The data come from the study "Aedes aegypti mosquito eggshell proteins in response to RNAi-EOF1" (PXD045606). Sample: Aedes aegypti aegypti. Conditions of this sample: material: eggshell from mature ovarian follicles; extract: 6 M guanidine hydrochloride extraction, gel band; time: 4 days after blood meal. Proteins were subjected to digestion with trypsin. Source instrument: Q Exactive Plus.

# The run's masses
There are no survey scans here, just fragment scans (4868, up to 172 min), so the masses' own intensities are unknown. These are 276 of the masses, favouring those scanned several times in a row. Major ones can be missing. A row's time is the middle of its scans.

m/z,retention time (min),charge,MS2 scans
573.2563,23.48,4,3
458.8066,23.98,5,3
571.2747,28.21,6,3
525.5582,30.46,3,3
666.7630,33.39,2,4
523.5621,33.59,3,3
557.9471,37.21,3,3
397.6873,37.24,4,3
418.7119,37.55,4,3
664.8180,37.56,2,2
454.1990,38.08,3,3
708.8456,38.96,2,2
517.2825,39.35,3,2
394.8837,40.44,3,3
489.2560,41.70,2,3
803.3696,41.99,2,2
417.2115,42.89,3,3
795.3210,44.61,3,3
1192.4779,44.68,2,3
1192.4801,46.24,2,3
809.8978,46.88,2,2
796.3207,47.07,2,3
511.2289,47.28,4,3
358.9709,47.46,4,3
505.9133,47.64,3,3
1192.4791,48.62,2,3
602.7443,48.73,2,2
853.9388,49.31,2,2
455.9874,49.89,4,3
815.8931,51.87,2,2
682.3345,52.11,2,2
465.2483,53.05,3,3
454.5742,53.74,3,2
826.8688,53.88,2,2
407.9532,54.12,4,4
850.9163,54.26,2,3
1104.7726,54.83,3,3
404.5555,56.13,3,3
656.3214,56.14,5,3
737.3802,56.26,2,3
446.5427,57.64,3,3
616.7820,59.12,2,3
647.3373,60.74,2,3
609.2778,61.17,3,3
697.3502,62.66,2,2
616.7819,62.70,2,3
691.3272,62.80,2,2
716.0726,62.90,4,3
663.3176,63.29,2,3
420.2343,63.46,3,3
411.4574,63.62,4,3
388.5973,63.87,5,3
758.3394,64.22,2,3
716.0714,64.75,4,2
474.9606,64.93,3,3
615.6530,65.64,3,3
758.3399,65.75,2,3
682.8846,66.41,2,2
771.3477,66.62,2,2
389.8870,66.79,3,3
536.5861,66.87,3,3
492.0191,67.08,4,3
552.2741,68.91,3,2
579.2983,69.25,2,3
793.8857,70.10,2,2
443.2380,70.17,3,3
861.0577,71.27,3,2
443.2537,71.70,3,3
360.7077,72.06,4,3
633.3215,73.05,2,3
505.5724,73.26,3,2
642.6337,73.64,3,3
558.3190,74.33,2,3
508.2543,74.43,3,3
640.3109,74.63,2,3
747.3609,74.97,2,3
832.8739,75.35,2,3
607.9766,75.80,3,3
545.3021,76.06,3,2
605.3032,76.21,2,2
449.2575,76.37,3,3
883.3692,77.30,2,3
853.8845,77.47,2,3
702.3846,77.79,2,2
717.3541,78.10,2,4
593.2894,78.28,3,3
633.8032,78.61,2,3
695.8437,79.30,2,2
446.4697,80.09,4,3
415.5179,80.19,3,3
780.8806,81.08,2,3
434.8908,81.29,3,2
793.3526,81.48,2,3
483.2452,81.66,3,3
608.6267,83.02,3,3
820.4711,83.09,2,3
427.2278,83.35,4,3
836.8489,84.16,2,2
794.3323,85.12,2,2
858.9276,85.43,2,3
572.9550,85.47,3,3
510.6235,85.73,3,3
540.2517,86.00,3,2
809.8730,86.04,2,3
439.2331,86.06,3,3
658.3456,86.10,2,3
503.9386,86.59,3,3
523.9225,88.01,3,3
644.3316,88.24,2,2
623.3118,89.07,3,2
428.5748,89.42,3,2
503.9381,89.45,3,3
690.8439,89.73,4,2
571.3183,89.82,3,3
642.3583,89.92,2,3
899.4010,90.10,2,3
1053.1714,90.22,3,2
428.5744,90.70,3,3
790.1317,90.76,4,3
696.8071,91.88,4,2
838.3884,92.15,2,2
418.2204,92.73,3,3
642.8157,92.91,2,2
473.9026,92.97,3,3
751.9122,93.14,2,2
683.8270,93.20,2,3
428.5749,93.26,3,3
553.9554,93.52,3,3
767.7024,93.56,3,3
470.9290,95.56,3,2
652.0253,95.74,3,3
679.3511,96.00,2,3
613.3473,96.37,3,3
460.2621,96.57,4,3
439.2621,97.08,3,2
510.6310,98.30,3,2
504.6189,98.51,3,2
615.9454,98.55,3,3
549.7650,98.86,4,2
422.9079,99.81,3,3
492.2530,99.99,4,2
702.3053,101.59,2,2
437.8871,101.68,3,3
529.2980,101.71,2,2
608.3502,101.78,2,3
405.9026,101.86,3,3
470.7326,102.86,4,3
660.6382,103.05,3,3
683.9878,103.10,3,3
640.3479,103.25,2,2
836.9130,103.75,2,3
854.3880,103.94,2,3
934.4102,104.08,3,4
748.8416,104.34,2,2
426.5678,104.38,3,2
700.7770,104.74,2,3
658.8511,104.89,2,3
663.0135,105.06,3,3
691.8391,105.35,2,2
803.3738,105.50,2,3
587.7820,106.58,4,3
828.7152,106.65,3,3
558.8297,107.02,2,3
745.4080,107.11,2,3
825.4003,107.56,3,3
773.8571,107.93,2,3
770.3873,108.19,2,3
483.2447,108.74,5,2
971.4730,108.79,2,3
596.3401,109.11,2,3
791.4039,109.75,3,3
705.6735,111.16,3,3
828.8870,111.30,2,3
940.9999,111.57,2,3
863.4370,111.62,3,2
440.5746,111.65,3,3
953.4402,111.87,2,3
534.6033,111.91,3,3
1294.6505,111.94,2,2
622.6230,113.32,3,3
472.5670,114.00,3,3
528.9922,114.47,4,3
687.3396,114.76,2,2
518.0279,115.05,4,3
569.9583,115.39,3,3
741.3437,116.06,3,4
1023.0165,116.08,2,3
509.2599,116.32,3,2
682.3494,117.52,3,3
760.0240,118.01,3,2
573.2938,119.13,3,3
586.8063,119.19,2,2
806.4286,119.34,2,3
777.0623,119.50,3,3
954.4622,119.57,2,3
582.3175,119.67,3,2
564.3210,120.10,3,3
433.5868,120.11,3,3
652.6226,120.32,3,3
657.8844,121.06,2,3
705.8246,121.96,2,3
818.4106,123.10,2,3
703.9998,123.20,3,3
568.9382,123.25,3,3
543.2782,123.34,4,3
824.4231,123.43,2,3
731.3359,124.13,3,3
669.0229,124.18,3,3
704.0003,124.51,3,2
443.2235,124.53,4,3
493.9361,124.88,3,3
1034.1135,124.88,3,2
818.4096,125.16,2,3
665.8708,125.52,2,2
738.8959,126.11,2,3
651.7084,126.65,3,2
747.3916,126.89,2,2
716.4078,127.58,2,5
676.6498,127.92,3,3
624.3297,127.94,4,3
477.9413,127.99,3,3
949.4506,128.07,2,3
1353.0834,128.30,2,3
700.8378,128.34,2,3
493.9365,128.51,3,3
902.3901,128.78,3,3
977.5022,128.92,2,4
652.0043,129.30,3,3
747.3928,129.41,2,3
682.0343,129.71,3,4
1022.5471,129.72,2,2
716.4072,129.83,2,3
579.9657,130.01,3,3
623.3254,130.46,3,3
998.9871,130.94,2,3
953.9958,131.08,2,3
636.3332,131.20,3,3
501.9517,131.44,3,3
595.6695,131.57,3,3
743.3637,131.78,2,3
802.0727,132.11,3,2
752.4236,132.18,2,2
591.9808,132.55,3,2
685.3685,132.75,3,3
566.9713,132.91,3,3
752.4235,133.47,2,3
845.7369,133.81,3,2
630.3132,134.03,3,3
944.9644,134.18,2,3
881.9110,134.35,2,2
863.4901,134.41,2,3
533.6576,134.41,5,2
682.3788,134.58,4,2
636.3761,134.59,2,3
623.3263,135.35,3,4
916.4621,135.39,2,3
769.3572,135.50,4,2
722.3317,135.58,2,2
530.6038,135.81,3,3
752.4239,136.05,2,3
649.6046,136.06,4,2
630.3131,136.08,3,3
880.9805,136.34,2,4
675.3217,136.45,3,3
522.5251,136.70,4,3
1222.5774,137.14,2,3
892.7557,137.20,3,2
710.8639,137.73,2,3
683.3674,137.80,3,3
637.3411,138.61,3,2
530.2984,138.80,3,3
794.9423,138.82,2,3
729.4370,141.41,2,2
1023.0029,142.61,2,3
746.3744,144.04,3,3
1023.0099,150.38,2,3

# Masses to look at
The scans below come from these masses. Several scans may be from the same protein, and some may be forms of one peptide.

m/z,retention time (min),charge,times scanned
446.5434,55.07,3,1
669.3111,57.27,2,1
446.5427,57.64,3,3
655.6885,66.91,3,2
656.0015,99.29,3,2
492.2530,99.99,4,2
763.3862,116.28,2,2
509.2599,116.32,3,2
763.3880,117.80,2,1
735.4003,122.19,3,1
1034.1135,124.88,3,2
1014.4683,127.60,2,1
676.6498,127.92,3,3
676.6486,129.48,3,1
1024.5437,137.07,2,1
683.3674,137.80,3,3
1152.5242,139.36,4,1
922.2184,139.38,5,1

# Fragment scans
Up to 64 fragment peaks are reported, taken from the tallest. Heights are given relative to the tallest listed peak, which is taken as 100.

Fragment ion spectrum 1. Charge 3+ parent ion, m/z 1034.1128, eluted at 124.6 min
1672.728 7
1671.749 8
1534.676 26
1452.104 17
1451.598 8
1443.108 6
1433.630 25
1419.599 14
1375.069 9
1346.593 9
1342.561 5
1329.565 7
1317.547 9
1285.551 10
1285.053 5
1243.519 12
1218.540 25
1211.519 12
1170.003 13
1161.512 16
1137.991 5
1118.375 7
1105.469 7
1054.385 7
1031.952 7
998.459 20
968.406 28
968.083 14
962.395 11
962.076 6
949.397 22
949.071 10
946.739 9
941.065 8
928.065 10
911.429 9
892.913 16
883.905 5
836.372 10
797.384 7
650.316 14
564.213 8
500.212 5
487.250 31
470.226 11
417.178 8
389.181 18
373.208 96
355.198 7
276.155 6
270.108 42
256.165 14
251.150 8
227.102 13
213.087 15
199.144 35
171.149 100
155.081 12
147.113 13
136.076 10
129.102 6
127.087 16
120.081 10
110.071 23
Sequences that fit: {"VVGPDFM[Oxidation]EM[Oxidation]YDLHTSQGYSNFYNPEK": 0.99}
Source protein: Uncharacterized protein (5564694, A0A6I8U8Z2)
Labelled peaks: 110.07 = immonium H, 120.08 = immonium F, 127.09 = int. GP-CO, 129.10 = y1-H2O, 136.08 = immonium Y, 147.11 = y1, 155.08 = int. GP, 171.15 = a2, 199.14 = b2, 213.09 = int. PD, 227.10 = int. PE, 251.15 = int. LH, 256.17 = b3, 270.11 = int. GPD, 276.16 = y2, 355.20 = y3-H2O, 373.21 = y3, 417.18 = int. GPDF, 470.23 = y4-NH3, 487.25 = y4, 650.32 = y5, 797.38 = y6, 836.37 = y14^2+, 883.91 = y15-H2O^2+, 892.91 = y15^2+, 911.43 = y7, 998.46 = y8, 1031.95 = y17^2+, 1105.47 = y18^2+, 1161.51 = y9, 1170.00 = y19^2+, 1211.52 = y20-CH4SO^2+, 1218.54 = y10, 1243.52 = y20^2+, 1329.57 = y11-NH3, 1346.59 = y11, 1419.60 = y24-CH4SO^2+, 1433.63 = y12, 1451.60 = y24^2+, 1452.10 = y24^2+ M+1, 1534.68 = y13, 1671.75 = y14

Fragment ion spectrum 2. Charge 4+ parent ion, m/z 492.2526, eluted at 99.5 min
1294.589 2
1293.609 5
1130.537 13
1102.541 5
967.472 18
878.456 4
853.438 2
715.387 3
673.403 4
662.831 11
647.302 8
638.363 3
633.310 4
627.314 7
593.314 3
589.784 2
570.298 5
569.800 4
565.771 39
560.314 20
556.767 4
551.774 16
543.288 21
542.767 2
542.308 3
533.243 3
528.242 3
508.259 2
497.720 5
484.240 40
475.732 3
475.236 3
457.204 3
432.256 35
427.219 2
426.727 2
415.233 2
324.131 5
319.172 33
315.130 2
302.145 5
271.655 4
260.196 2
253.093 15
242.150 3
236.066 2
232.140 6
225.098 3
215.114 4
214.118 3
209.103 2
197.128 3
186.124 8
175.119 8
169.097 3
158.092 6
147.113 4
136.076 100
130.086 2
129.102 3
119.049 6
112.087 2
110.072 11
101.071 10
Sequences that fit: {"DHAIRPYNYYLQLSGR": 0.99}
Source protein: Uncharacterized protein (5564694, A0A6I8U8Z2)
Labelled peaks: 101.07 = immonium Q, 110.07 = immonium H, 112.09 = immonium R-NH3, 136.08 = immonium Y, 158.09 = y1-NH3, 175.12 = y1, 209.10 = int. HA, 215.11 = y2-NH3, 225.10 = a2, 232.14 = y2, 242.15 = int. LQ, 253.09 = b2, 271.66 = y5-H2O^2+, 302.15 = y3-NH3, 319.17 = y3, 324.13 = b3, 415.23 = y4-NH3, 427.22 = b7^2+, 432.26 = y4, 475.24 = b8-H2O^2+, 475.73 = b8-NH3^2+, 484.24 = b8^2+, 542.31 = y5-H2O, 543.29 = y5-NH3, 556.77 = b9-H2O^2+, 560.31 = y5, 565.77 = b9^2+, 593.31 = b5, 647.30 = b10^2+, 673.40 = y6, 853.44 = b7, 967.47 = b8, 1102.54 = a9, 1130.54 = b9, 1293.61 = b10

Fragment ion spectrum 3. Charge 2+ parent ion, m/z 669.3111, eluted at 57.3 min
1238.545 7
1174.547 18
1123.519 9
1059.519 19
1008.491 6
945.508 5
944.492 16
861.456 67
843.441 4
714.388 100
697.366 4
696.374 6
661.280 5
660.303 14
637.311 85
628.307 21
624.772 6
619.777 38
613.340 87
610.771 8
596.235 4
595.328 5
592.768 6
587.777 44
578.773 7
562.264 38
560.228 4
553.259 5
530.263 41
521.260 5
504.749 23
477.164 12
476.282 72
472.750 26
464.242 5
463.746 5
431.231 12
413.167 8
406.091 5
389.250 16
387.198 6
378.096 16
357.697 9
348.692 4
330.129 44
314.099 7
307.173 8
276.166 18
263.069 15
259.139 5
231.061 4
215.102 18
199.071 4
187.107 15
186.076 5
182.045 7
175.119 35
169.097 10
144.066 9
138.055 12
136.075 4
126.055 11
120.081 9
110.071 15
Sequences that fit: {"VDDM[Oxidation]FTHSLTR": 0.99}
Source protein: Uncharacterized protein (5564694, A0A6I8U8Z2)
Labelled peaks: 110.07 = immonium H, 120.08 = immonium F, 175.12 = y1, 187.11 = a2, 215.10 = b2, 231.06 = int. DD, 259.14 = y2-NH3, 263.07 = int. DM[Oxidation], 276.17 = y2, 307.17 = y5^2+, 330.13 = b3, 348.69 = y6-H2O^2+, 357.70 = y6^2+, 378.10 = int. DDM[Oxidation], 389.25 = y3, 413.17 = b4-CH4SO, 431.23 = y7^2+, 472.75 = y8-CH4SO^2+, 476.28 = y4, 477.16 = b4, 504.75 = y8^2+, 530.26 = y9-CH4SO^2+, 553.26 = y9-H2O^2+, 562.26 = y9^2+, 587.78 = y10-CH4SO^2+, 595.33 = y5-H2O, 610.77 = y10-H2O^2+, 613.34 = y5, 619.78 = y10^2+, 637.31 = p-CH4SO^2+, 660.30 = p-H2O^2+, 661.28 = b6-CH4SO, 696.37 = y6-H2O, 697.37 = y6-NH3, 714.39 = y6, 843.44 = y7-H2O, 861.46 = y7, 944.49 = y8-CH4SO, 1008.49 = y8, 1059.52 = y9-CH4SO, 1123.52 = y9, 1174.55 = y10-CH4SO, 1238.55 = y10

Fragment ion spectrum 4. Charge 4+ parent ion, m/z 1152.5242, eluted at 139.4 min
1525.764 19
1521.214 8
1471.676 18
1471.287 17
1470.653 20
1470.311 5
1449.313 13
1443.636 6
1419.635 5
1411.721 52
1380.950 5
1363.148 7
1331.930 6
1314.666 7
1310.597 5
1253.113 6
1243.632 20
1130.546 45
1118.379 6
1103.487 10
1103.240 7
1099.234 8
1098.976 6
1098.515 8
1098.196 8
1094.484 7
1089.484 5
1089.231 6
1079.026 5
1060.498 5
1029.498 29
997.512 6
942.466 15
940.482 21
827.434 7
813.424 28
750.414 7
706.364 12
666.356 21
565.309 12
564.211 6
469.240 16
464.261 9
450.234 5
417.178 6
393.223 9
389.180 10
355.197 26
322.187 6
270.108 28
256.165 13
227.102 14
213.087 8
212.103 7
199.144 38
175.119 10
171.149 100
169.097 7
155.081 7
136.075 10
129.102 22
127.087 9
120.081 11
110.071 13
Sequences that fit: {"VVGPDFM[Oxidation]EM[Oxidation]YDLHTSQGYSNFYNPEKNPALTSEFTTAAFR": 0.98}
Source protein: Uncharacterized protein (5564694, A0A6I8U8Z2)
Labelled peaks: 110.07 = immonium H, 120.08 = immonium F, 127.09 = int. GP-CO, 136.08 = immonium Y, 155.08 = int. GP, 169.10 = int. PA, 171.15 = a2, 175.12 = y1, 199.14 = b2, 212.10 = int. NP, 213.09 = int. PD, 227.10 = int. PE, 256.17 = b3, 270.11 = int. GPD, 322.19 = y2, 355.20 = int. PEK, 393.22 = y3, 417.18 = int. GPDF, 450.23 = b5-H2O, 464.26 = y4, 469.24 = int. NPEK, 565.31 = y5, 666.36 = y6, 706.36 = y13^2+, 813.42 = y7, 827.43 = y15^2+, 940.48 = y17^2+, 942.47 = y8, 1029.50 = y9, 1079.03 = y19^2+, 1130.55 = y10, 1243.63 = y11, 1253.11 = y22^2+, 1314.67 = y12, 1363.15 = y24^2+, 1411.72 = y13, 1470.31 = y38^3+, 1470.65 = y38^3+ M+1, 1521.21 = y27^2+, 1525.76 = y14

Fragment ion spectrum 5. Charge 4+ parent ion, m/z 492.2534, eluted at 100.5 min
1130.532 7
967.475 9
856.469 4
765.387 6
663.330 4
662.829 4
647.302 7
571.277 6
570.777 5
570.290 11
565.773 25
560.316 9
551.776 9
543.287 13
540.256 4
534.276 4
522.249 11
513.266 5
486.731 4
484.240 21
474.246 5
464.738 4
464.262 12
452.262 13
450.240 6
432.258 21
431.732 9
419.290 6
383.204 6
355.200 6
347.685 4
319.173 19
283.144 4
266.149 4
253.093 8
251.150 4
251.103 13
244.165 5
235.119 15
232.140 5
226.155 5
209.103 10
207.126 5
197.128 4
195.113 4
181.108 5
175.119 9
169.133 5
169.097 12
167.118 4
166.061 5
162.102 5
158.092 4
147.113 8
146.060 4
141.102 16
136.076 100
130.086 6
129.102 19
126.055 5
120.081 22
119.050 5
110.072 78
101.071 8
Same precursor as scan 2. Shared peaks include that scan's b9, b9^2+, b10^2+, y1, y2, y3, y4 and y5.
Sequences that fit: {"DHAIRPYNYYLQLSGR": 0.99}
Source protein: Uncharacterized protein (5564694, A0A6I8U8Z2)
Labelled peaks: 101.07 = immonium Q, 110.07 = immonium H, 136.08 = immonium Y, 158.09 = y1-NH3, 175.12 = y1, 181.11 = int. HA-CO, 209.10 = int. HA, 232.14 = y2, 253.09 = b2, 319.17 = y3, 432.26 = y4, 484.24 = b8^2+, 543.29 = y5-NH3, 560.32 = y5, 565.77 = b9^2+, 647.30 = b10^2+, 765.39 = y12^2+, 967.48 = b8, 1130.53 = b9

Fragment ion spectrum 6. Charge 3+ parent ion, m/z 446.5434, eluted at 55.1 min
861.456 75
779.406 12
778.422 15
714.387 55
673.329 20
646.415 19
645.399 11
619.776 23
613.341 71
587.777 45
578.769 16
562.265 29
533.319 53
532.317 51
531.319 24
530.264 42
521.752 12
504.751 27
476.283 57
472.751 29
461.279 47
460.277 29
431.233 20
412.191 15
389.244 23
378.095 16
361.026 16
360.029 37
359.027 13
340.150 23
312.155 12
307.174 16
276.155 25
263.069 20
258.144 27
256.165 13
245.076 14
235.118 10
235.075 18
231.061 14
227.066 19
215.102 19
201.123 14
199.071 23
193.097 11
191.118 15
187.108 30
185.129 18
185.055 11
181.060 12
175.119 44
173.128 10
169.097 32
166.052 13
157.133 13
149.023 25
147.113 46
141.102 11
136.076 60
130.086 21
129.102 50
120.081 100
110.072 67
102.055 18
The same neutral mass as scan 3, in a different charge state, but 2 min earlier. The peaks in common include scan 3's y5, y5^2+, y6, y7, y7^2+, y8^2+, y9^2+ and y10^2+.
Sequences that fit: {"VDDM[Oxidation]FTHSLTR": 0.99}
Source protein: Uncharacterized protein (5564694, A0A6I8U8Z2)
Labelled peaks: 110.07 = immonium H, 120.08 = immonium F, 175.12 = y1, 187.11 = a2, 215.10 = b2, 307.17 = y5^2+, 378.10 = int. DDM[Oxidation], 431.23 = y7^2+, 472.75 = y8-CH4SO^2+, 476.28 = y4, 504.75 = y8^2+, 530.26 = y9-CH4SO^2+, 562.27 = y9^2+, 587.78 = y10-CH4SO^2+, 613.34 = y5, 619.78 = y10^2+, 714.39 = y6, 861.46 = y7

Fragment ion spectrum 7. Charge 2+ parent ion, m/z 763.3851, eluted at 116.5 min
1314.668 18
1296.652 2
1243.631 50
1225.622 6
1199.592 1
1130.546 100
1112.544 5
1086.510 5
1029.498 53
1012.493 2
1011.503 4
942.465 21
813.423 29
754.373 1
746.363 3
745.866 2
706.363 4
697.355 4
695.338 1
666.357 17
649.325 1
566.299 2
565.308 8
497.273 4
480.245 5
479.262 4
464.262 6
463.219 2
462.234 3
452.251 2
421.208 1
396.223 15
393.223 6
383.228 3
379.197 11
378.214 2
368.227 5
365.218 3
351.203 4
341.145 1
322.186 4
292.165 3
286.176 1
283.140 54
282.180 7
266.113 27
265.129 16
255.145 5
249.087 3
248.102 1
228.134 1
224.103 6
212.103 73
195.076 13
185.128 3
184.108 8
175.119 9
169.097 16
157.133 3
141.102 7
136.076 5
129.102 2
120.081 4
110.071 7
Against scan 4, the neutral mass is about 3081.31 Da lighter. Recurring here: that scan's y6, y7, y8, y9, y10, y11, y12 and y13^2+.
Sequences that fit: {"NPALTSEFTTAAFR": 0.99}
Source protein: Uncharacterized protein (5564694, A0A6I8U8Z2)
Labelled peaks: 120.08 = immonium F, 141.10 = int. PA-CO, 157.13 = int. AL-CO, 169.10 = int. PA, 175.12 = y1, 184.11 = a2, 185.13 = int. AL, 195.08 = b2-NH3, 212.10 = b2, 255.15 = a3, 265.13 = b3-H2O, 266.11 = b3-NH3, 282.18 = int. PAL, 283.14 = b3, 286.18 = int. ALT, 322.19 = y2, 368.23 = a4, 378.21 = b4-H2O, 379.20 = b4-NH3, 383.23 = int. PALT, 393.22 = y3, 396.22 = b4, 421.21 = int. FTTA, 463.22 = y8-NH3^2+, 464.26 = y4, 479.26 = b5-H2O, 480.25 = b5-NH3, 497.27 = b5, 565.31 = y5, 649.33 = y6-NH3, 666.36 = y6, 695.34 = b7-H2O, 697.36 = y13-H2O^2+, 706.36 = y13^2+, 754.37 = p-H2O^2+, 813.42 = y7, 942.47 = y8, 1029.50 = y9, 1112.54 = y10-H2O, 1130.55 = y10, 1225.62 = y11-H2O, 1243.63 = y11, 1296.65 = y12-H2O, 1314.67 = y12

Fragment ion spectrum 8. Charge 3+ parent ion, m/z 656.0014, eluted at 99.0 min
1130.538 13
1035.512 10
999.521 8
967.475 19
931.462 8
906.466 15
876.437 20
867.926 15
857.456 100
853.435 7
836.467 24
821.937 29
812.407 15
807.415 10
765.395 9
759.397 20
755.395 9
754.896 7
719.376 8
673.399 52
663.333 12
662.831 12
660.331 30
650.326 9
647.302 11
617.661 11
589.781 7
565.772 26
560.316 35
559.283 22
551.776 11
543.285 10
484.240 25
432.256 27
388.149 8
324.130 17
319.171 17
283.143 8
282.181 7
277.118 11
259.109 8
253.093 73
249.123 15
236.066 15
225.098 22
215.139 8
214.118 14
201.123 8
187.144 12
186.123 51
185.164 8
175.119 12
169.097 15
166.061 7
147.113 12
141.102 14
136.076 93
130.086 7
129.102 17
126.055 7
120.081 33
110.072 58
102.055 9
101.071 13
Same neutral mass as scan 2, in a different charge state and at about the same time. Shared peaks include that scan's b9, b9^2+, b10^2+, y1, y3, y4, y5 and y6.
Sequences that fit: {"DHAIRPYNYYLQLSGR": 0.99}
Source protein: Uncharacterized protein (5564694, A0A6I8U8Z2)
Labelled peaks: 101.07 = immonium Q, 110.07 = immonium H, 136.08 = immonium Y, 175.12 = y1, 201.12 = int. LS, 225.10 = a2, 253.09 = b2, 319.17 = y3, 324.13 = b3, 432.26 = y4, 484.24 = b8^2+, 543.29 = y5-NH3, 560.32 = y5, 565.77 = b9^2+, 617.66 = y15^3+, 647.30 = b10^2+, 650.33 = p-NH3^3+, 673.40 = y6, 765.40 = y12^2+, 821.94 = y13^2+, 836.47 = y7, 853.44 = b7, 857.46 = y14^2+, 867.93 = b14^2+, 967.48 = b8, 999.52 = y8, 1130.54 = b9

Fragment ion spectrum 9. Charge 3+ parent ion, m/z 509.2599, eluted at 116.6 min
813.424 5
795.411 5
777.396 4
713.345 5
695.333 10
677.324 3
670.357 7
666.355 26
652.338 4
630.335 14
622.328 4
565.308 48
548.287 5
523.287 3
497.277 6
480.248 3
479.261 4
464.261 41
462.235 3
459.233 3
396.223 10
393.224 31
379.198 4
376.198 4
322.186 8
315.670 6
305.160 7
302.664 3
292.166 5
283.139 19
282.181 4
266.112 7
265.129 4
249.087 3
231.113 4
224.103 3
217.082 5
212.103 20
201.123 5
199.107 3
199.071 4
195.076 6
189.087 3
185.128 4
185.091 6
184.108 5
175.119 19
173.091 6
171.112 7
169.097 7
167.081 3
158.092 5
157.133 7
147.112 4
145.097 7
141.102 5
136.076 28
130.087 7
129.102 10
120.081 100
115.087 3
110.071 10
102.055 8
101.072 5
The same neutral mass as scan 7, in a different charge state and at about the same time. The peaks in common include scan 7's b4, y1, y2, y3, y4, y5, y6 and y7.
Sequences that fit: {"NPALTSEFTTAAFR": 0.99}
Source protein: Uncharacterized protein (5564694, A0A6I8U8Z2)
Labelled peaks: 102.06 = immonium E, 120.08 = immonium F, 141.10 = int. PA-CO, 145.10 = int. TA-CO, 157.13 = int. AL-CO, 158.09 = y1-NH3, 169.10 = int. PA, 173.09 = int. TA, 175.12 = y1, 184.11 = a2, 185.13 = int. AL, 189.09 = int. TS, 195.08 = b2-NH3, 199.07 = int. SE-H2O, 212.10 = b2, 217.08 = int. SE, 265.13 = b3-H2O, 266.11 = b3-NH3, 282.18 = int. PAL, 283.14 = b3, 305.16 = y2-NH3, 322.19 = y2, 376.20 = y3-NH3, 379.20 = b4-NH3, 393.22 = y3, 396.22 = b4, 464.26 = y4, 479.26 = b5-H2O, 480.25 = b5-NH3, 548.29 = y5-NH3, 565.31 = y5, 666.36 = y6, 695.33 = b7-H2O, 713.35 = b7, 795.41 = y7-H2O, 813.42 = y7

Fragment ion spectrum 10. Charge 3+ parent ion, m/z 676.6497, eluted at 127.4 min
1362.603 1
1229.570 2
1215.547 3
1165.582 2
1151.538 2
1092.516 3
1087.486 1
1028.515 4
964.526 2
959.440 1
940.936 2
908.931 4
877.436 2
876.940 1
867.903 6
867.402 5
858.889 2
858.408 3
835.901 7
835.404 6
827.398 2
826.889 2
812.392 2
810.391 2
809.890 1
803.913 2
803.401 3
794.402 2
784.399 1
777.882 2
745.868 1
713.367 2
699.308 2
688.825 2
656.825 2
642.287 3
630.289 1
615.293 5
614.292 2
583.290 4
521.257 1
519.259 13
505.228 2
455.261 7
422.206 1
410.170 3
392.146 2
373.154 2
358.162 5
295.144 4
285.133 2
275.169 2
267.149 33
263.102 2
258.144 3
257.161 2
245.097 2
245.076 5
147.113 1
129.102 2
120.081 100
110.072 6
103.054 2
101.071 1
Sequences that fit: {"FFDELFHGIM[Oxidation]QQPM[Oxidation]QK": 0.99}
Source protein: Uncharacterized protein (5564694, A0A6I8U8Z2)
Labelled peaks: 101.07 = immonium Q, 110.07 = immonium H, 120.08 = immonium F, 129.10 = y1-H2O, 147.11 = y1, 245.08 = int. DE, 245.10 = int. PM[Oxidation], 257.16 = y2-H2O, 258.14 = y2-NH3, 263.10 = int. FD, 267.15 = a2, 275.17 = y2, 285.13 = int. FH, 295.14 = b2, 358.16 = int. DEL, 373.15 = int. QPM[Oxidation], 392.15 = int. FDE, 410.17 = b3, 422.21 = y3, 455.26 = y4-CH4SO, 505.23 = int. FDEL, 519.26 = y4, 583.29 = y10-CH4SO^2+, 615.29 = y10^2+, 630.29 = y5-NH3, 656.83 = y11-CH4SO^2+, 688.83 = y11^2+, 809.89 = y13^2+, 810.39 = y13^2+ M+1, 835.40 = y14-CH4SO^2+, 835.90 = y14-CH4SO^2+ M+1, 858.41 = y7-CH4SO, 858.89 = y14-NH3^2+, 867.40 = y14^2+, 867.90 = y14^2+ M+1, 908.93 = y15-CH4SO^2+, 940.94 = y15^2+, 1028.52 = y9-CH4SO, 1092.52 = y9, 1165.58 = y10-CH4SO, 1229.57 = y10

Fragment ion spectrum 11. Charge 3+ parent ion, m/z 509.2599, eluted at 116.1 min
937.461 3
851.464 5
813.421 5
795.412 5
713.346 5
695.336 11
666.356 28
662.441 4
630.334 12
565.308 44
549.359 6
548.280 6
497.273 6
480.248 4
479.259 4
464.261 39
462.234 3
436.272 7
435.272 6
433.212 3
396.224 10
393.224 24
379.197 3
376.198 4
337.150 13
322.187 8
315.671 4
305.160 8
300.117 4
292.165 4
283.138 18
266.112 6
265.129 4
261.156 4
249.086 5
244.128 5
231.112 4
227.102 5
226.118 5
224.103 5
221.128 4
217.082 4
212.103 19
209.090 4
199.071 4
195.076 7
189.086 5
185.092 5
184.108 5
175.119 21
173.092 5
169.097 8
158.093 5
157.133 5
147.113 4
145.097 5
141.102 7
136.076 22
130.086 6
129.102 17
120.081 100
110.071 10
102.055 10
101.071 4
Same precursor as scan 9. The peaks in common include scan 9's b7, y1, y2, y3, y4, y5, y6 and y7.
Sequences that fit: {"NPALTSEFTTAAFR": 0.99}
Source protein: Uncharacterized protein (5564694, A0A6I8U8Z2)
Labelled peaks: 102.06 = immonium E, 120.08 = immonium F, 141.10 = int. PA-CO, 145.10 = int. TA-CO, 158.09 = y1-NH3, 169.10 = int. PA, 173.09 = int. TA, 175.12 = y1, 184.11 = a2, 189.09 = int. TS, 195.08 = b2-NH3, 199.07 = int. SE-H2O, 212.10 = b2, 217.08 = int. SE, 226.12 = int. TAA-H2O, 244.13 = int. TAA, 265.13 = b3-H2O, 266.11 = b3-NH3, 283.14 = b3, 305.16 = y2-NH3, 322.19 = y2, 376.20 = y3-NH3, 379.20 = b4-NH3, 393.22 = y3, 396.22 = b4, 464.26 = y4, 479.26 = b5-H2O, 480.25 = b5-NH3, 497.27 = b5, 548.28 = y5-NH3, 565.31 = y5, 666.36 = y6, 695.34 = b7-H2O, 713.35 = b7, 795.41 = y7-H2O, 813.42 = y7

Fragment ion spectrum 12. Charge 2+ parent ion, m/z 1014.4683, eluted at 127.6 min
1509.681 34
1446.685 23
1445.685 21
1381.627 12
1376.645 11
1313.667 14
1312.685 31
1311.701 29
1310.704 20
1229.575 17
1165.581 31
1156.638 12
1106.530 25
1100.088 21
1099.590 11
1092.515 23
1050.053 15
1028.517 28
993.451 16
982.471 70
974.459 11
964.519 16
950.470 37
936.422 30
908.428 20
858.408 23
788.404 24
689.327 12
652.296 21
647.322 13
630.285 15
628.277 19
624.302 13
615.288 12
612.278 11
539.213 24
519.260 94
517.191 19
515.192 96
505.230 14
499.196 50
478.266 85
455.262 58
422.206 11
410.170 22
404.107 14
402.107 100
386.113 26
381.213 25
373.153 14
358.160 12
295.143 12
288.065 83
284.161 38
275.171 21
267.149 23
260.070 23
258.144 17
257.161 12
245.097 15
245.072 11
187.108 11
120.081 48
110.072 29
The same neutral mass as scan 10, at another charge and at about the same time. The peaks in common include that scan's b2, b3, y2, y3, y4, y9, y10 and y10^2+.
Sequences that fit: {"FFDELFHGIM[Oxidation]QQPM[Oxidation]QK": 0.99}
Source protein: Uncharacterized protein (5564694, A0A6I8U8Z2)
Labelled peaks: 110.07 = immonium H, 120.08 = immonium F, 257.16 = y2-H2O, 258.14 = y2-NH3, 267.15 = a2, 275.17 = y2, 295.14 = b2, 358.16 = int. DEL, 373.15 = int. QPM[Oxidation], 410.17 = b3, 422.21 = y3, 455.26 = y4-CH4SO, 505.23 = int. FDEL, 519.26 = y4, 539.21 = b4, 615.29 = y10^2+, 624.30 = a5, 630.29 = y5-NH3, 647.32 = y5, 652.30 = b5, 858.41 = y7-CH4SO, 908.43 = a7, 936.42 = b7, 982.47 = p-CH4SO^2+, 993.45 = b8, 1028.52 = y9-CH4SO, 1092.52 = y9, 1106.53 = b9, 1165.58 = y10-CH4SO, 1229.58 = y10, 1376.65 = y11, 1381.63 = b11, 1445.69 = b12-CH4SO, 1446.69 = b12-CH4SO M+1, 1509.68 = b12

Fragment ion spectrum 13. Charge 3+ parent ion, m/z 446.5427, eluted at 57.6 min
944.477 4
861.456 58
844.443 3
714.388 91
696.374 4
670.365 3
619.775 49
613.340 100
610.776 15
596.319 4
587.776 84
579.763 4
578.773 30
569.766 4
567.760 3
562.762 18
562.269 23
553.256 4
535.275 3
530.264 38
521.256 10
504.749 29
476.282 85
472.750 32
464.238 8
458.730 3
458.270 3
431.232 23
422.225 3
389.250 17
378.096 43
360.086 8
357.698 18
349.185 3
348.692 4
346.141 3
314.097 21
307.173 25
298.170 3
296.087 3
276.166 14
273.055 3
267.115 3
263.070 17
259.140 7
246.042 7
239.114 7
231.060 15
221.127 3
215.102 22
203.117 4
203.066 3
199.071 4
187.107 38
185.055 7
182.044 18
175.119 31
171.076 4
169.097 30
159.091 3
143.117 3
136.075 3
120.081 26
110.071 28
Same neutral mass as scan 3, in a different charge state and at about the same time. Shared peaks include that scan's y5, y5^2+, y6, y6^2+, y7, y7^2+, y8^2+ and y10^2+.
Sequences that fit: {"VDDM[Oxidation]FTHSLTR": 0.99}
Source protein: Uncharacterized protein (5564694, A0A6I8U8Z2)
Labelled peaks: 110.07 = immonium H, 120.08 = immonium F, 175.12 = y1, 187.11 = a2, 203.07 = int. DD-CO, 215.10 = b2, 231.06 = int. DD, 239.11 = int. TH, 259.14 = y2-NH3, 263.07 = int. DM[Oxidation], 276.17 = y2, 298.17 = y5-H2O^2+, 307.17 = y5^2+, 348.69 = y6-H2O^2+, 349.19 = y6-NH3^2+, 357.70 = y6^2+, 378.10 = int. DDM[Oxidation], 389.25 = y3, 422.23 = y7-H2O^2+, 431.23 = y7^2+, 458.27 = y4-H2O, 472.75 = y8-CH4SO^2+, 476.28 = y4, 504.75 = y8^2+, 553.26 = y9-H2O^2+, 587.78 = y10-CH4SO^2+, 596.32 = y5-NH3, 610.78 = y10-H2O^2+, 613.34 = y5, 619.78 = y10^2+, 696.37 = y6-H2O, 714.39 = y6, 861.46 = y7

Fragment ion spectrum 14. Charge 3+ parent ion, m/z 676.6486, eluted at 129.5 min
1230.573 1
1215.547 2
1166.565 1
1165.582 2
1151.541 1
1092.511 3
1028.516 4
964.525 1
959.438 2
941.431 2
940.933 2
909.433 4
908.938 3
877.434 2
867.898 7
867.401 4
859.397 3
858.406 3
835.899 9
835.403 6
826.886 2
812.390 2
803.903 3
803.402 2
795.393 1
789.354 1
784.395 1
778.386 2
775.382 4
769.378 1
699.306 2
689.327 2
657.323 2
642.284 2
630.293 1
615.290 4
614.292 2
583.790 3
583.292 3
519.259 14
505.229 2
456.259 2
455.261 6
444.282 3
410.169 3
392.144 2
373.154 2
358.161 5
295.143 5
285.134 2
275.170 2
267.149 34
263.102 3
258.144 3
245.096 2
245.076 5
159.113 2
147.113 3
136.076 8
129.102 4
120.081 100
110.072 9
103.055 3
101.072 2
The same neutral mass as scan 12, at another charge, but 2 min later. The peaks in common include that scan's b2, b3, y2, y4, y9 and y10^2+.
Sequences that fit: {"FFDELFHGIM[Oxidation]QQPM[Oxidation]QK": 0.99}
Source protein: Uncharacterized protein (5564694, A0A6I8U8Z2)
Labelled peaks: 101.07 = immonium Q, 110.07 = immonium H, 120.08 = immonium F, 129.10 = y1-H2O, 147.11 = y1, 245.08 = int. DE, 245.10 = int. PM[Oxidation], 258.14 = y2-NH3, 263.10 = int. FD, 267.15 = a2, 275.17 = y2, 285.13 = int. FH, 295.14 = b2, 358.16 = int. DEL, 373.15 = int. QPM[Oxidation], 392.14 = int. FDE, 410.17 = b3, 455.26 = y4-CH4SO, 505.23 = int. FDEL, 519.26 = y4, 583.29 = y10-CH4SO^2+, 583.79 = y10-CH4SO^2+ M+1, 615.29 = y10^2+, 630.29 = y5-NH3, 775.38 = y6, 835.40 = y14-CH4SO^2+, 835.90 = y14-CH4SO^2+ M+1, 858.41 = y14-H2O^2+, 867.40 = y14^2+, 867.90 = y14^2+ M+1, 908.94 = y15-CH4SO^2+, 909.43 = y15-CH4SO^2+ M+1, 940.93 = y15^2+, 941.43 = y15^2+ M+1, 1028.52 = y9-CH4SO, 1092.51 = y9, 1165.58 = y10-CH4SO

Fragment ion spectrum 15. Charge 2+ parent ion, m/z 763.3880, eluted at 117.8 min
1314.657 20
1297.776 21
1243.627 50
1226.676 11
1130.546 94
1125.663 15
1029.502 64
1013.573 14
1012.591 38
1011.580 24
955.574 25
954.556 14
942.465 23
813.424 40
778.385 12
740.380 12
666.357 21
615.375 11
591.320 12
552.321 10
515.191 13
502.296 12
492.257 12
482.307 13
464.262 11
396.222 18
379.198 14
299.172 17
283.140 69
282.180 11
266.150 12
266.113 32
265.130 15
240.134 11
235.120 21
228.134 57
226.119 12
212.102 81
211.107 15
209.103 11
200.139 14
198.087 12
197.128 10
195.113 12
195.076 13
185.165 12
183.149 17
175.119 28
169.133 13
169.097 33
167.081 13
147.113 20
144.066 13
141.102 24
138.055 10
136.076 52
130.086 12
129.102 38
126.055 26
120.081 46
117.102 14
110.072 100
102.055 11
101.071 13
The same neutral mass as scan 9, in a different charge state. The peaks in common include that scan's b2, b3, b4, y1, y4, y6 and y7.
Sequences that fit: {"NPALTSEFTTAAFR": 0.99}
Source protein: Uncharacterized protein (5564694, A0A6I8U8Z2)
Labelled peaks: 102.06 = immonium E, 120.08 = immonium F, 141.10 = int. PA-CO, 169.10 = int. PA, 175.12 = y1, 195.08 = b2-NH3, 212.10 = b2, 265.13 = b3-H2O, 266.11 = b3-NH3, 282.18 = int. PAL, 283.14 = b3, 379.20 = b4-NH3, 396.22 = b4, 464.26 = y4, 666.36 = y6, 813.42 = y7, 942.47 = y8, 1029.50 = y9, 1130.55 = y10, 1243.63 = y11, 1314.66 = y12

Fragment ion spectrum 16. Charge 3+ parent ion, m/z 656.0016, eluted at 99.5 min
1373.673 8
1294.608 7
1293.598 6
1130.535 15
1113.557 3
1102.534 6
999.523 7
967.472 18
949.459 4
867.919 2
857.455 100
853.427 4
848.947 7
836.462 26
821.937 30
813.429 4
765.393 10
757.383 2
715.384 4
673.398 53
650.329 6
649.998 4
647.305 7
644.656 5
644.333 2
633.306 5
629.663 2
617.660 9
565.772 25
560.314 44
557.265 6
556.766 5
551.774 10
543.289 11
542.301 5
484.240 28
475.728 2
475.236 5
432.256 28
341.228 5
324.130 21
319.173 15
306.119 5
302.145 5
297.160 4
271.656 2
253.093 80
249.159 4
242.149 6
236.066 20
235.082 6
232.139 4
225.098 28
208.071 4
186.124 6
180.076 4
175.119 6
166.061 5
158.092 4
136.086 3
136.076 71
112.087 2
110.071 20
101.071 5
The same precursor as scan 8. The peaks in common include scan 8's y5, y6, y7, y8, y12^2+, y13^2+, y14^2+ and y15^3+.
Sequences that fit: {"DHAIRPYNYYLQLSGR": 0.99}
Source protein: Uncharacterized protein (5564694, A0A6I8U8Z2)
Labelled peaks: 101.07 = immonium Q, 110.07 = immonium H, 112.09 = immonium R-NH3, 136.08 = immonium Y, 158.09 = y1-NH3, 175.12 = y1, 225.10 = a2, 232.14 = y2, 235.08 = b2-H2O, 242.15 = int. LQ, 253.09 = b2, 271.66 = y5-H2O^2+, 297.16 = b5^2+, 302.15 = y3-NH3, 306.12 = b3-H2O, 319.17 = y3, 324.13 = b3, 341.23 = int. AIR, 432.26 = y4, 475.24 = b8-H2O^2+, 475.73 = b8-NH3^2+, 484.24 = b8^2+, 542.30 = y5-H2O, 543.29 = y5-NH3, 556.77 = b9-H2O^2+, 557.27 = b9-H2O^2+ M+1, 560.31 = y5, 565.77 = b9^2+, 617.66 = y15^3+, 647.31 = b10^2+, 650.00 = p-H2O^3+, 650.33 = p-NH3^3+, 673.40 = y6, 765.39 = y12^2+, 813.43 = y13-NH3^2+, 821.94 = y13^2+, 836.46 = y7, 848.95 = y14-NH3^2+, 853.43 = b7, 857.46 = y14^2+, 949.46 = b8-H2O, 967.47 = b8, 999.52 = y8, 1102.53 = a9, 1113.56 = y9, 1130.54 = b9, 1293.60 = b10, 1294.61 = b10 M+1, 1373.67 = y11

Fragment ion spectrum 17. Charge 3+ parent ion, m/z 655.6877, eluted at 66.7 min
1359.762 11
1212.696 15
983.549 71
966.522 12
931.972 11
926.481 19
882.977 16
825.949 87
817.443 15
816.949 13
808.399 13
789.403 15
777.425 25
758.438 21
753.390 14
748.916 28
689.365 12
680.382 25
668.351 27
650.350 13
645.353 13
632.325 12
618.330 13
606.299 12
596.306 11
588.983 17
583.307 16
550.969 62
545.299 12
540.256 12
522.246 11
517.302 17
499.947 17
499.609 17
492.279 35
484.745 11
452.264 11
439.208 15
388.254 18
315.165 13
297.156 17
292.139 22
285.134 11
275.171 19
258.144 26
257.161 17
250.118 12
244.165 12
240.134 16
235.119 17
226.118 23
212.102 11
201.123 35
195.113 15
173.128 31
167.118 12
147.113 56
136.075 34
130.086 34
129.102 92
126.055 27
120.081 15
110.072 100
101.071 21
Sequences that fit: {"LSNPGHFTKPQLQELQK": 0.99}
Source protein: Uncharacterized protein (5564694, A0A6I8U8Z2)
Labelled peaks: 101.07 = immonium Q, 110.07 = immonium H, 120.08 = immonium F, 129.10 = y1-H2O, 130.09 = y1-NH3, 147.11 = y1, 173.13 = a2, 201.12 = b2, 212.10 = int. NP, 226.12 = int. PQ, 257.16 = y2-H2O, 258.14 = y2-NH3, 275.17 = y2, 285.13 = int. HF, 292.14 = int. PGH, 297.16 = b3-H2O, 315.17 = b3, 388.25 = y3, 439.21 = int. PGHF, 492.28 = y8^2+, 517.30 = y4, 540.26 = int. PGHFT, 550.97 = y14^3+, 588.98 = y15^3+, 596.31 = int. PQLQE, 606.30 = b6, 645.35 = y5, 668.35 = int. PGHFTK, 680.38 = y11^2+, 748.92 = y12^2+, 758.44 = y6, 777.43 = y13^2+, 789.40 = b14^2+, 816.95 = y14-H2O^2+, 817.44 = y14-NH3^2+, 825.95 = y14^2+, 882.98 = y15^2+, 926.48 = y16^2+, 966.52 = y8-NH3, 983.55 = y8, 1212.70 = y10, 1359.76 = y11

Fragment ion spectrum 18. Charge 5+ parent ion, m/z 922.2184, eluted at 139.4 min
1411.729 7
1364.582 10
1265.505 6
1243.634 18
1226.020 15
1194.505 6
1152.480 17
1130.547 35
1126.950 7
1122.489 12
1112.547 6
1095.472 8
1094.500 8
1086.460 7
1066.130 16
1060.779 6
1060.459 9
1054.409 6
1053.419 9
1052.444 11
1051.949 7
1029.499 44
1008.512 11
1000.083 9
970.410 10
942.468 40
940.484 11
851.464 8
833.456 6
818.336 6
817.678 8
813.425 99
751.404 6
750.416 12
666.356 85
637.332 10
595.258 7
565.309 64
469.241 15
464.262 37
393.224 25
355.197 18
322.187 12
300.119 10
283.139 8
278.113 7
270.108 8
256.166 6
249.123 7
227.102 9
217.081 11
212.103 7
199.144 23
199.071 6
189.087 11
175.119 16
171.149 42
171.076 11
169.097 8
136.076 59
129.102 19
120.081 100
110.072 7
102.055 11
The same neutral mass as scan 4, at another charge and at about the same time. Shared peaks include that scan's y6, y7, y8, y9, y10, y11, y13 and y17^2+.
Sequences that fit: {"VVGPDFM[Oxidation]EM[Oxidation]YDLHTSQGYSNFYNPEKNPALTSEFTTAAFR": 0.98}
Source protein: Uncharacterized protein (5564694, A0A6I8U8Z2)
Labelled peaks: 102.06 = immonium E, 110.07 = immonium H, 120.08 = immonium F, 136.08 = immonium Y, 169.10 = int. PA, 171.08 = int. TS-H2O, 171.15 = a2, 175.12 = y1, 189.09 = int. TS, 199.07 = int. SE-H2O, 199.14 = b2, 212.10 = int. NP, 217.08 = int. SE, 227.10 = int. PE, 249.12 = int. FT, 256.17 = b3, 270.11 = int. GPD, 278.11 = int. YN, 283.14 = int. NPA, 322.19 = y2, 355.20 = int. PEK, 393.22 = y3, 464.26 = y4, 469.24 = int. NPEK, 565.31 = y5, 637.33 = int. PEKNPA, 666.36 = y6, 813.43 = y7, 940.48 = y17^2+, 942.47 = y8, 970.41 = b17^2+, 1029.50 = y9, 1051.95 = b18^2+, 1052.44 = b18^2+ M+1, 1066.13 = b27^3+, 1086.46 = b19-H2O^2+, 1112.55 = y10-H2O, 1130.55 = y10, 1152.48 = b20^2+, 1226.02 = b21^2+, 1243.63 = y11, 1364.58 = b23^2+, 1411.73 = y13

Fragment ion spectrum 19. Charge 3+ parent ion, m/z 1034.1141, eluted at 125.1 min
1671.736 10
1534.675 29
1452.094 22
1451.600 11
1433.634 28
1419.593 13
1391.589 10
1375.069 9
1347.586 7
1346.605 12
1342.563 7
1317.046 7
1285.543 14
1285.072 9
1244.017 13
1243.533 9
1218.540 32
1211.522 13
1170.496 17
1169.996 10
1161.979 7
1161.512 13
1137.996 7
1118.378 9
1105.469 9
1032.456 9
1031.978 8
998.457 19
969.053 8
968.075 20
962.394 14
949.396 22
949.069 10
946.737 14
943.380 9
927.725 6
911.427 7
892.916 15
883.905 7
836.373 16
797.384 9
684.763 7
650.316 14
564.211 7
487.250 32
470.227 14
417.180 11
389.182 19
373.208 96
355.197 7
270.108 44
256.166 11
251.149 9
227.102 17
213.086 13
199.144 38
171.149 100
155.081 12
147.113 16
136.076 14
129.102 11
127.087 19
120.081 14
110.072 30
The same precursor as scan 1. Recurring here: that scan's y12, y13, y14, y14^2+, y15^2+, y18^2+, y19^2+ and y24^2+.
Sequences that fit: {"VVGPDFM[Oxidation]EM[Oxidation]YDLHTSQGYSNFYNPEK": 0.99}
Source protein: Uncharacterized protein (5564694, A0A6I8U8Z2)
Labelled peaks: 110.07 = immonium H, 120.08 = immonium F, 127.09 = int. GP-CO, 129.10 = y1-H2O, 136.08 = immonium Y, 147.11 = y1, 155.08 = int. GP, 171.15 = a2, 199.14 = b2, 213.09 = int. PD, 227.10 = int. PE, 251.15 = int. LH, 256.17 = b3, 270.11 = int. GPD, 355.20 = y3-H2O, 373.21 = y3, 417.18 = int. GPDF, 470.23 = y4-NH3, 487.25 = y4, 650.32 = y5, 797.38 = y6, 836.37 = y14^2+, 883.91 = y15-H2O^2+, 892.92 = y15^2+, 911.43 = y7, 968.08 = y24^3+, 998.46 = y8, 1105.47 = y18^2+, 1138.00 = y19-CH4SO^2+, 1161.51 = y9, 1170.00 = y19^2+, 1170.50 = y19^2+ M+1, 1218.54 = y10, 1317.05 = y21^2+, 1346.61 = y11, 1419.59 = y24-CH4SO^2+, 1433.63 = y12, 1451.60 = y24^2+, 1452.09 = y24^2+ M+1, 1534.68 = y13, 1671.74 = y14

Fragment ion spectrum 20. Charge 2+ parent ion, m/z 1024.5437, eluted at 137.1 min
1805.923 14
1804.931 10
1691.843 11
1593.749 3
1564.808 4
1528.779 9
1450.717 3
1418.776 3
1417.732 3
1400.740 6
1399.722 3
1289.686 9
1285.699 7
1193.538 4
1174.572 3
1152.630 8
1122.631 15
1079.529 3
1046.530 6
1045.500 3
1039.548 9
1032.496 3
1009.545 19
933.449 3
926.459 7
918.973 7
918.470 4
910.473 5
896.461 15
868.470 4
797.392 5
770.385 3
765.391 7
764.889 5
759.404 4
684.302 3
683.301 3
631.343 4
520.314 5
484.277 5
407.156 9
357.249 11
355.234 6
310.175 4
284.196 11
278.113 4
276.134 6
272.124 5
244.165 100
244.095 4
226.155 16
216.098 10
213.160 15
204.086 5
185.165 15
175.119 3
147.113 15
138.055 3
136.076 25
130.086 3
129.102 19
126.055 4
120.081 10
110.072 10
Sequences that fit: {"IVAAEFQHIIYNEYLPK": 0.99}
Source protein: Uncharacterized protein (5564694, A0A6I8U8Z2)
Labelled peaks: 110.07 = immonium H, 120.08 = immonium F, 129.10 = y1-H2O, 130.09 = y1-NH3, 136.08 = immonium Y, 147.11 = y1, 185.17 = a2, 213.16 = b2, 216.10 = int. NE-CO, 226.16 = y2-H2O, 244.10 = int. NE, 244.17 = y2, 272.12 = int. AAE, 276.13 = int. FQ, 278.11 = int. YN, 284.20 = b3, 355.23 = b4, 357.25 = y3, 407.16 = int. YNE, 484.28 = b5, 520.31 = y4, 631.34 = b6, 759.40 = b7, 764.89 = b13^2+, 765.39 = b13^2+ M+1, 868.47 = a8, 896.46 = b8, 918.47 = y15^2+, 918.97 = y15^2+ M+1, 926.46 = y7, 1009.55 = b9, 1039.55 = y8, 1122.63 = b10, 1152.63 = y9, 1285.70 = b11, 1289.69 = y10, 1528.78 = b13, 1564.81 = y12, 1691.84 = b14, 1804.93 = b15, 1805.92 = b15 M+1

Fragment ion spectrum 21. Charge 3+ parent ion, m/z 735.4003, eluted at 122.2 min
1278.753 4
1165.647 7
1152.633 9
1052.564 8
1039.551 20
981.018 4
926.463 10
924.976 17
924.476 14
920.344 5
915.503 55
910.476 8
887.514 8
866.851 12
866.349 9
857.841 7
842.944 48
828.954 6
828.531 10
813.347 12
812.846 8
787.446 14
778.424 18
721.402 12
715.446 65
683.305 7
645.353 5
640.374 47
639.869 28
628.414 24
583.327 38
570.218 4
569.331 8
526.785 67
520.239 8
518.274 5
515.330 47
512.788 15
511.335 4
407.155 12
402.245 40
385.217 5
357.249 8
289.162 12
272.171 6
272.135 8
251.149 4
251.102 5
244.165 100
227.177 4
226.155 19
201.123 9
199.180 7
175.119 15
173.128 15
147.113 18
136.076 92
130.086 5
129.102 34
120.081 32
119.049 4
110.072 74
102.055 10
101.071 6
Relative to scan 20, this peptide measures about 156.11 Da heavier. The peaks in common include scan 20's y1, y2, y3, y7, y8 and y9. Moved by the same mass: scan 20's b4 to 511.34 (b5 here), b5 to 640.37 (b6 here), b6 to 787.45 (b7 here), b7 to 915.50 (b8 here), b8 to 1052.56 (b9 here).
Sequences that fit: {"RIVAAEFQHIIYNEYLPK": 0.99}
Source protein: Uncharacterized protein (5564694, A0A6I8U8Z2)
Labelled peaks: 101.07 = immonium Q, 102.06 = immonium E, 110.07 = immonium H, 120.08 = immonium F, 129.10 = y1-H2O, 130.09 = y1-NH3, 136.08 = immonium Y, 147.11 = y1, 199.18 = int. II-CO, 226.16 = y2-H2O, 227.18 = int. II, 244.17 = y2, 251.15 = int. HI, 357.25 = y3, 385.22 = b7-H2O^2+, 407.16 = int. YNE, 511.34 = b5, 518.27 = b9-NH3^2+, 520.24 = int. IYNE, 526.79 = b9^2+, 570.22 = int. YNEY, 583.33 = b10^2+, 639.87 = b11^2+, 640.37 = b6, 645.35 = y10^2+, 721.40 = b12^2+, 778.42 = b13^2+, 787.45 = b7, 842.94 = b14^2+, 887.51 = a8, 915.50 = b8, 924.48 = b15^2+, 924.98 = b15^2+ M+1, 926.46 = y7, 981.02 = b16^2+, 1039.55 = y8, 1052.56 = b9, 1152.63 = y9, 1165.65 = b10

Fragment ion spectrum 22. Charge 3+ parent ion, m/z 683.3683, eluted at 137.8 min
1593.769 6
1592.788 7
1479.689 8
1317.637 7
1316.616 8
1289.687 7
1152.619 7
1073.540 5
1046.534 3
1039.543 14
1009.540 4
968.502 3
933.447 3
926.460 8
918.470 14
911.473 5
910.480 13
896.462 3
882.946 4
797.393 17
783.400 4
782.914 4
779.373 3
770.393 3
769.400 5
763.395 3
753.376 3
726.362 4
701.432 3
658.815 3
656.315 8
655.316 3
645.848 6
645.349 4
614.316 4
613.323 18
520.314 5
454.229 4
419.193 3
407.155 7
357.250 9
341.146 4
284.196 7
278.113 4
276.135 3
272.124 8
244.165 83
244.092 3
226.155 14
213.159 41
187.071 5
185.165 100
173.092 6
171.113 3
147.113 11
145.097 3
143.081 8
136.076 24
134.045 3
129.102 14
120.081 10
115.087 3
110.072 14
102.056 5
The same neutral mass as scan 20, in a different charge state. The peaks in common include that scan's y2, y3, y4, y7, y8, y9, y10 and y15^2+.
Sequences that fit: {"IVAAEFQHIIYNEYLPK": 0.99}
Source protein: Uncharacterized protein (5564694, A0A6I8U8Z2)
Labelled peaks: 102.06 = immonium E, 110.07 = immonium H, 115.09 = int. AA-CO, 120.08 = immonium F, 129.10 = y1-H2O, 136.08 = immonium Y, 143.08 = int. AA, 147.11 = y1, 171.11 = int. VA, 185.17 = a2, 213.16 = b2, 226.16 = y2-H2O, 244.09 = int. NE, 244.17 = y2, 272.12 = int. AAE, 276.14 = int. FQ, 278.11 = int. YN, 284.20 = b3, 357.25 = y3, 407.16 = int. YNE, 419.19 = int. AAEF, 520.31 = y4, 645.35 = y10^2+, 645.85 = y10^2+ M+1, 763.40 = y6, 782.91 = y12^2+, 882.95 = y14^2+, 896.46 = b8, 918.47 = y15^2+, 926.46 = y7, 1009.54 = b9, 1039.54 = y8, 1152.62 = y9, 1289.69 = y10

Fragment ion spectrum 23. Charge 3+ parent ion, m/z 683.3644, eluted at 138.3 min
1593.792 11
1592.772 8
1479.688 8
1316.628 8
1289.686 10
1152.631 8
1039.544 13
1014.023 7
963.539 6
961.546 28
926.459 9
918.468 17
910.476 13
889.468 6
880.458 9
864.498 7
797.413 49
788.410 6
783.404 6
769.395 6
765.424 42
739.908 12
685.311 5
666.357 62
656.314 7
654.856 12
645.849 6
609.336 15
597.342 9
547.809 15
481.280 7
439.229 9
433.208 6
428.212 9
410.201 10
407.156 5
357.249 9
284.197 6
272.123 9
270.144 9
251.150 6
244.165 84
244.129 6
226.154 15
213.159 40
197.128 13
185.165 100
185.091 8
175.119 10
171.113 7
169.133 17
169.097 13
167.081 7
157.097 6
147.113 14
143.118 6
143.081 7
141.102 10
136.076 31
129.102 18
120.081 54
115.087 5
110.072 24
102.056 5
Same neutral mass as scan 20, at another charge. The peaks in common include that scan's y1, y2, y3, y7, y8, y9, y10 and y15^2+.
Sequences that fit: {"IVAAEFQHIIYNEYLPK": 0.99}
Source protein: Uncharacterized protein (5564694, A0A6I8U8Z2)
Labelled peaks: 102.06 = immonium E, 110.07 = immonium H, 115.09 = int. AA-CO, 120.08 = immonium F, 129.10 = y1-H2O, 136.08 = immonium Y, 143.08 = int. AA, 143.12 = int. VA-CO, 147.11 = y1, 171.11 = int. VA, 185.17 = a2, 213.16 = b2, 226.15 = y2-H2O, 244.17 = y2, 251.15 = int. HI, 272.12 = int. AAE, 284.20 = b3, 357.25 = y3, 407.16 = int. YNE, 918.47 = y15^2+, 926.46 = y7, 1039.54 = y8, 1152.63 = y9, 1289.69 = y10

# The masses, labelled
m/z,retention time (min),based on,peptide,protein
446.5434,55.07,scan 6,VDDM[Oxidation]FTHSLTR,Uncharacterized protein (A0A6I8U8Z2)
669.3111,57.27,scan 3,VDDM[Oxidation]FTHSLTR,Uncharacterized protein (A0A6I8U8Z2)
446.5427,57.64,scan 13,VDDM[Oxidation]FTHSLTR,Uncharacterized protein (A0A6I8U8Z2)
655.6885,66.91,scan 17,LSNPGHFTKPQLQELQK,Uncharacterized protein (A0A6I8U8Z2)
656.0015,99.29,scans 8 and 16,DHAIRPYNYYLQLSGR,Uncharacterized protein (A0A6I8U8Z2)
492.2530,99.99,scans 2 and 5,DHAIRPYNYYLQLSGR,Uncharacterized protein (A0A6I8U8Z2)
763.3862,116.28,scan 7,NPALTSEFTTAAFR,Uncharacterized protein (A0A6I8U8Z2)
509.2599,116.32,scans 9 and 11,NPALTSEFTTAAFR,Uncharacterized protein (A0A6I8U8Z2)
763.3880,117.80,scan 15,NPALTSEFTTAAFR,Uncharacterized protein (A0A6I8U8Z2)
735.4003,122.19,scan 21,RIVAAEFQHIIYNEYLPK,Uncharacterized protein (A0A6I8U8Z2)
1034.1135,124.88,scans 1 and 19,VVGPDFM[Oxidation]EM[Oxidation]YDLHTSQGYSNFYNPEK,Uncharacterized protein (A0A6I8U8Z2)
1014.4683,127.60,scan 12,FFDELFHGIM[Oxidation]QQPM[Oxidation]QK,Uncharacterized protein (A0A6I8U8Z2)
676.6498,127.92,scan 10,FFDELFHGIM[Oxidation]QQPM[Oxidation]QK,Uncharacterized protein (A0A6I8U8Z2)
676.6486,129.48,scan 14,FFDELFHGIM[Oxidation]QQPM[Oxidation]QK,Uncharacterized protein (A0A6I8U8Z2)
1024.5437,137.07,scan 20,IVAAEFQHIIYNEYLPK,Uncharacterized protein (A0A6I8U8Z2)
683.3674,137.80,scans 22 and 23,IVAAEFQHIIYNEYLPK,Uncharacterized protein (A0A6I8U8Z2)
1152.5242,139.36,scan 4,VVGPDFM[Oxidation]EM[Oxidation]YDLHTSQGYSNFYNPEKNPALTSEFTTAAFR,Uncharacterized protein (A0A6I8U8Z2)
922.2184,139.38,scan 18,VVGPDFM[Oxidation]EM[Oxidation]YDLHTSQGYSNFYNPEKNPALTSEFTTAAFR,Uncharacterized protein (A0A6I8U8Z2)

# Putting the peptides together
- Scans 1, 2, 3, 4, 5, 6, 7, 8, 9, 10, 11, 12, 13, 14, 15, 16, 17, 18, 19, 20, 21, 22 and 23: 9 peptides of Uncharacterized protein (5564694, A0A6I8U8Z2). These scans cover residues 482-539, 573-599, 623-638 and 710-726 of its 778 residues.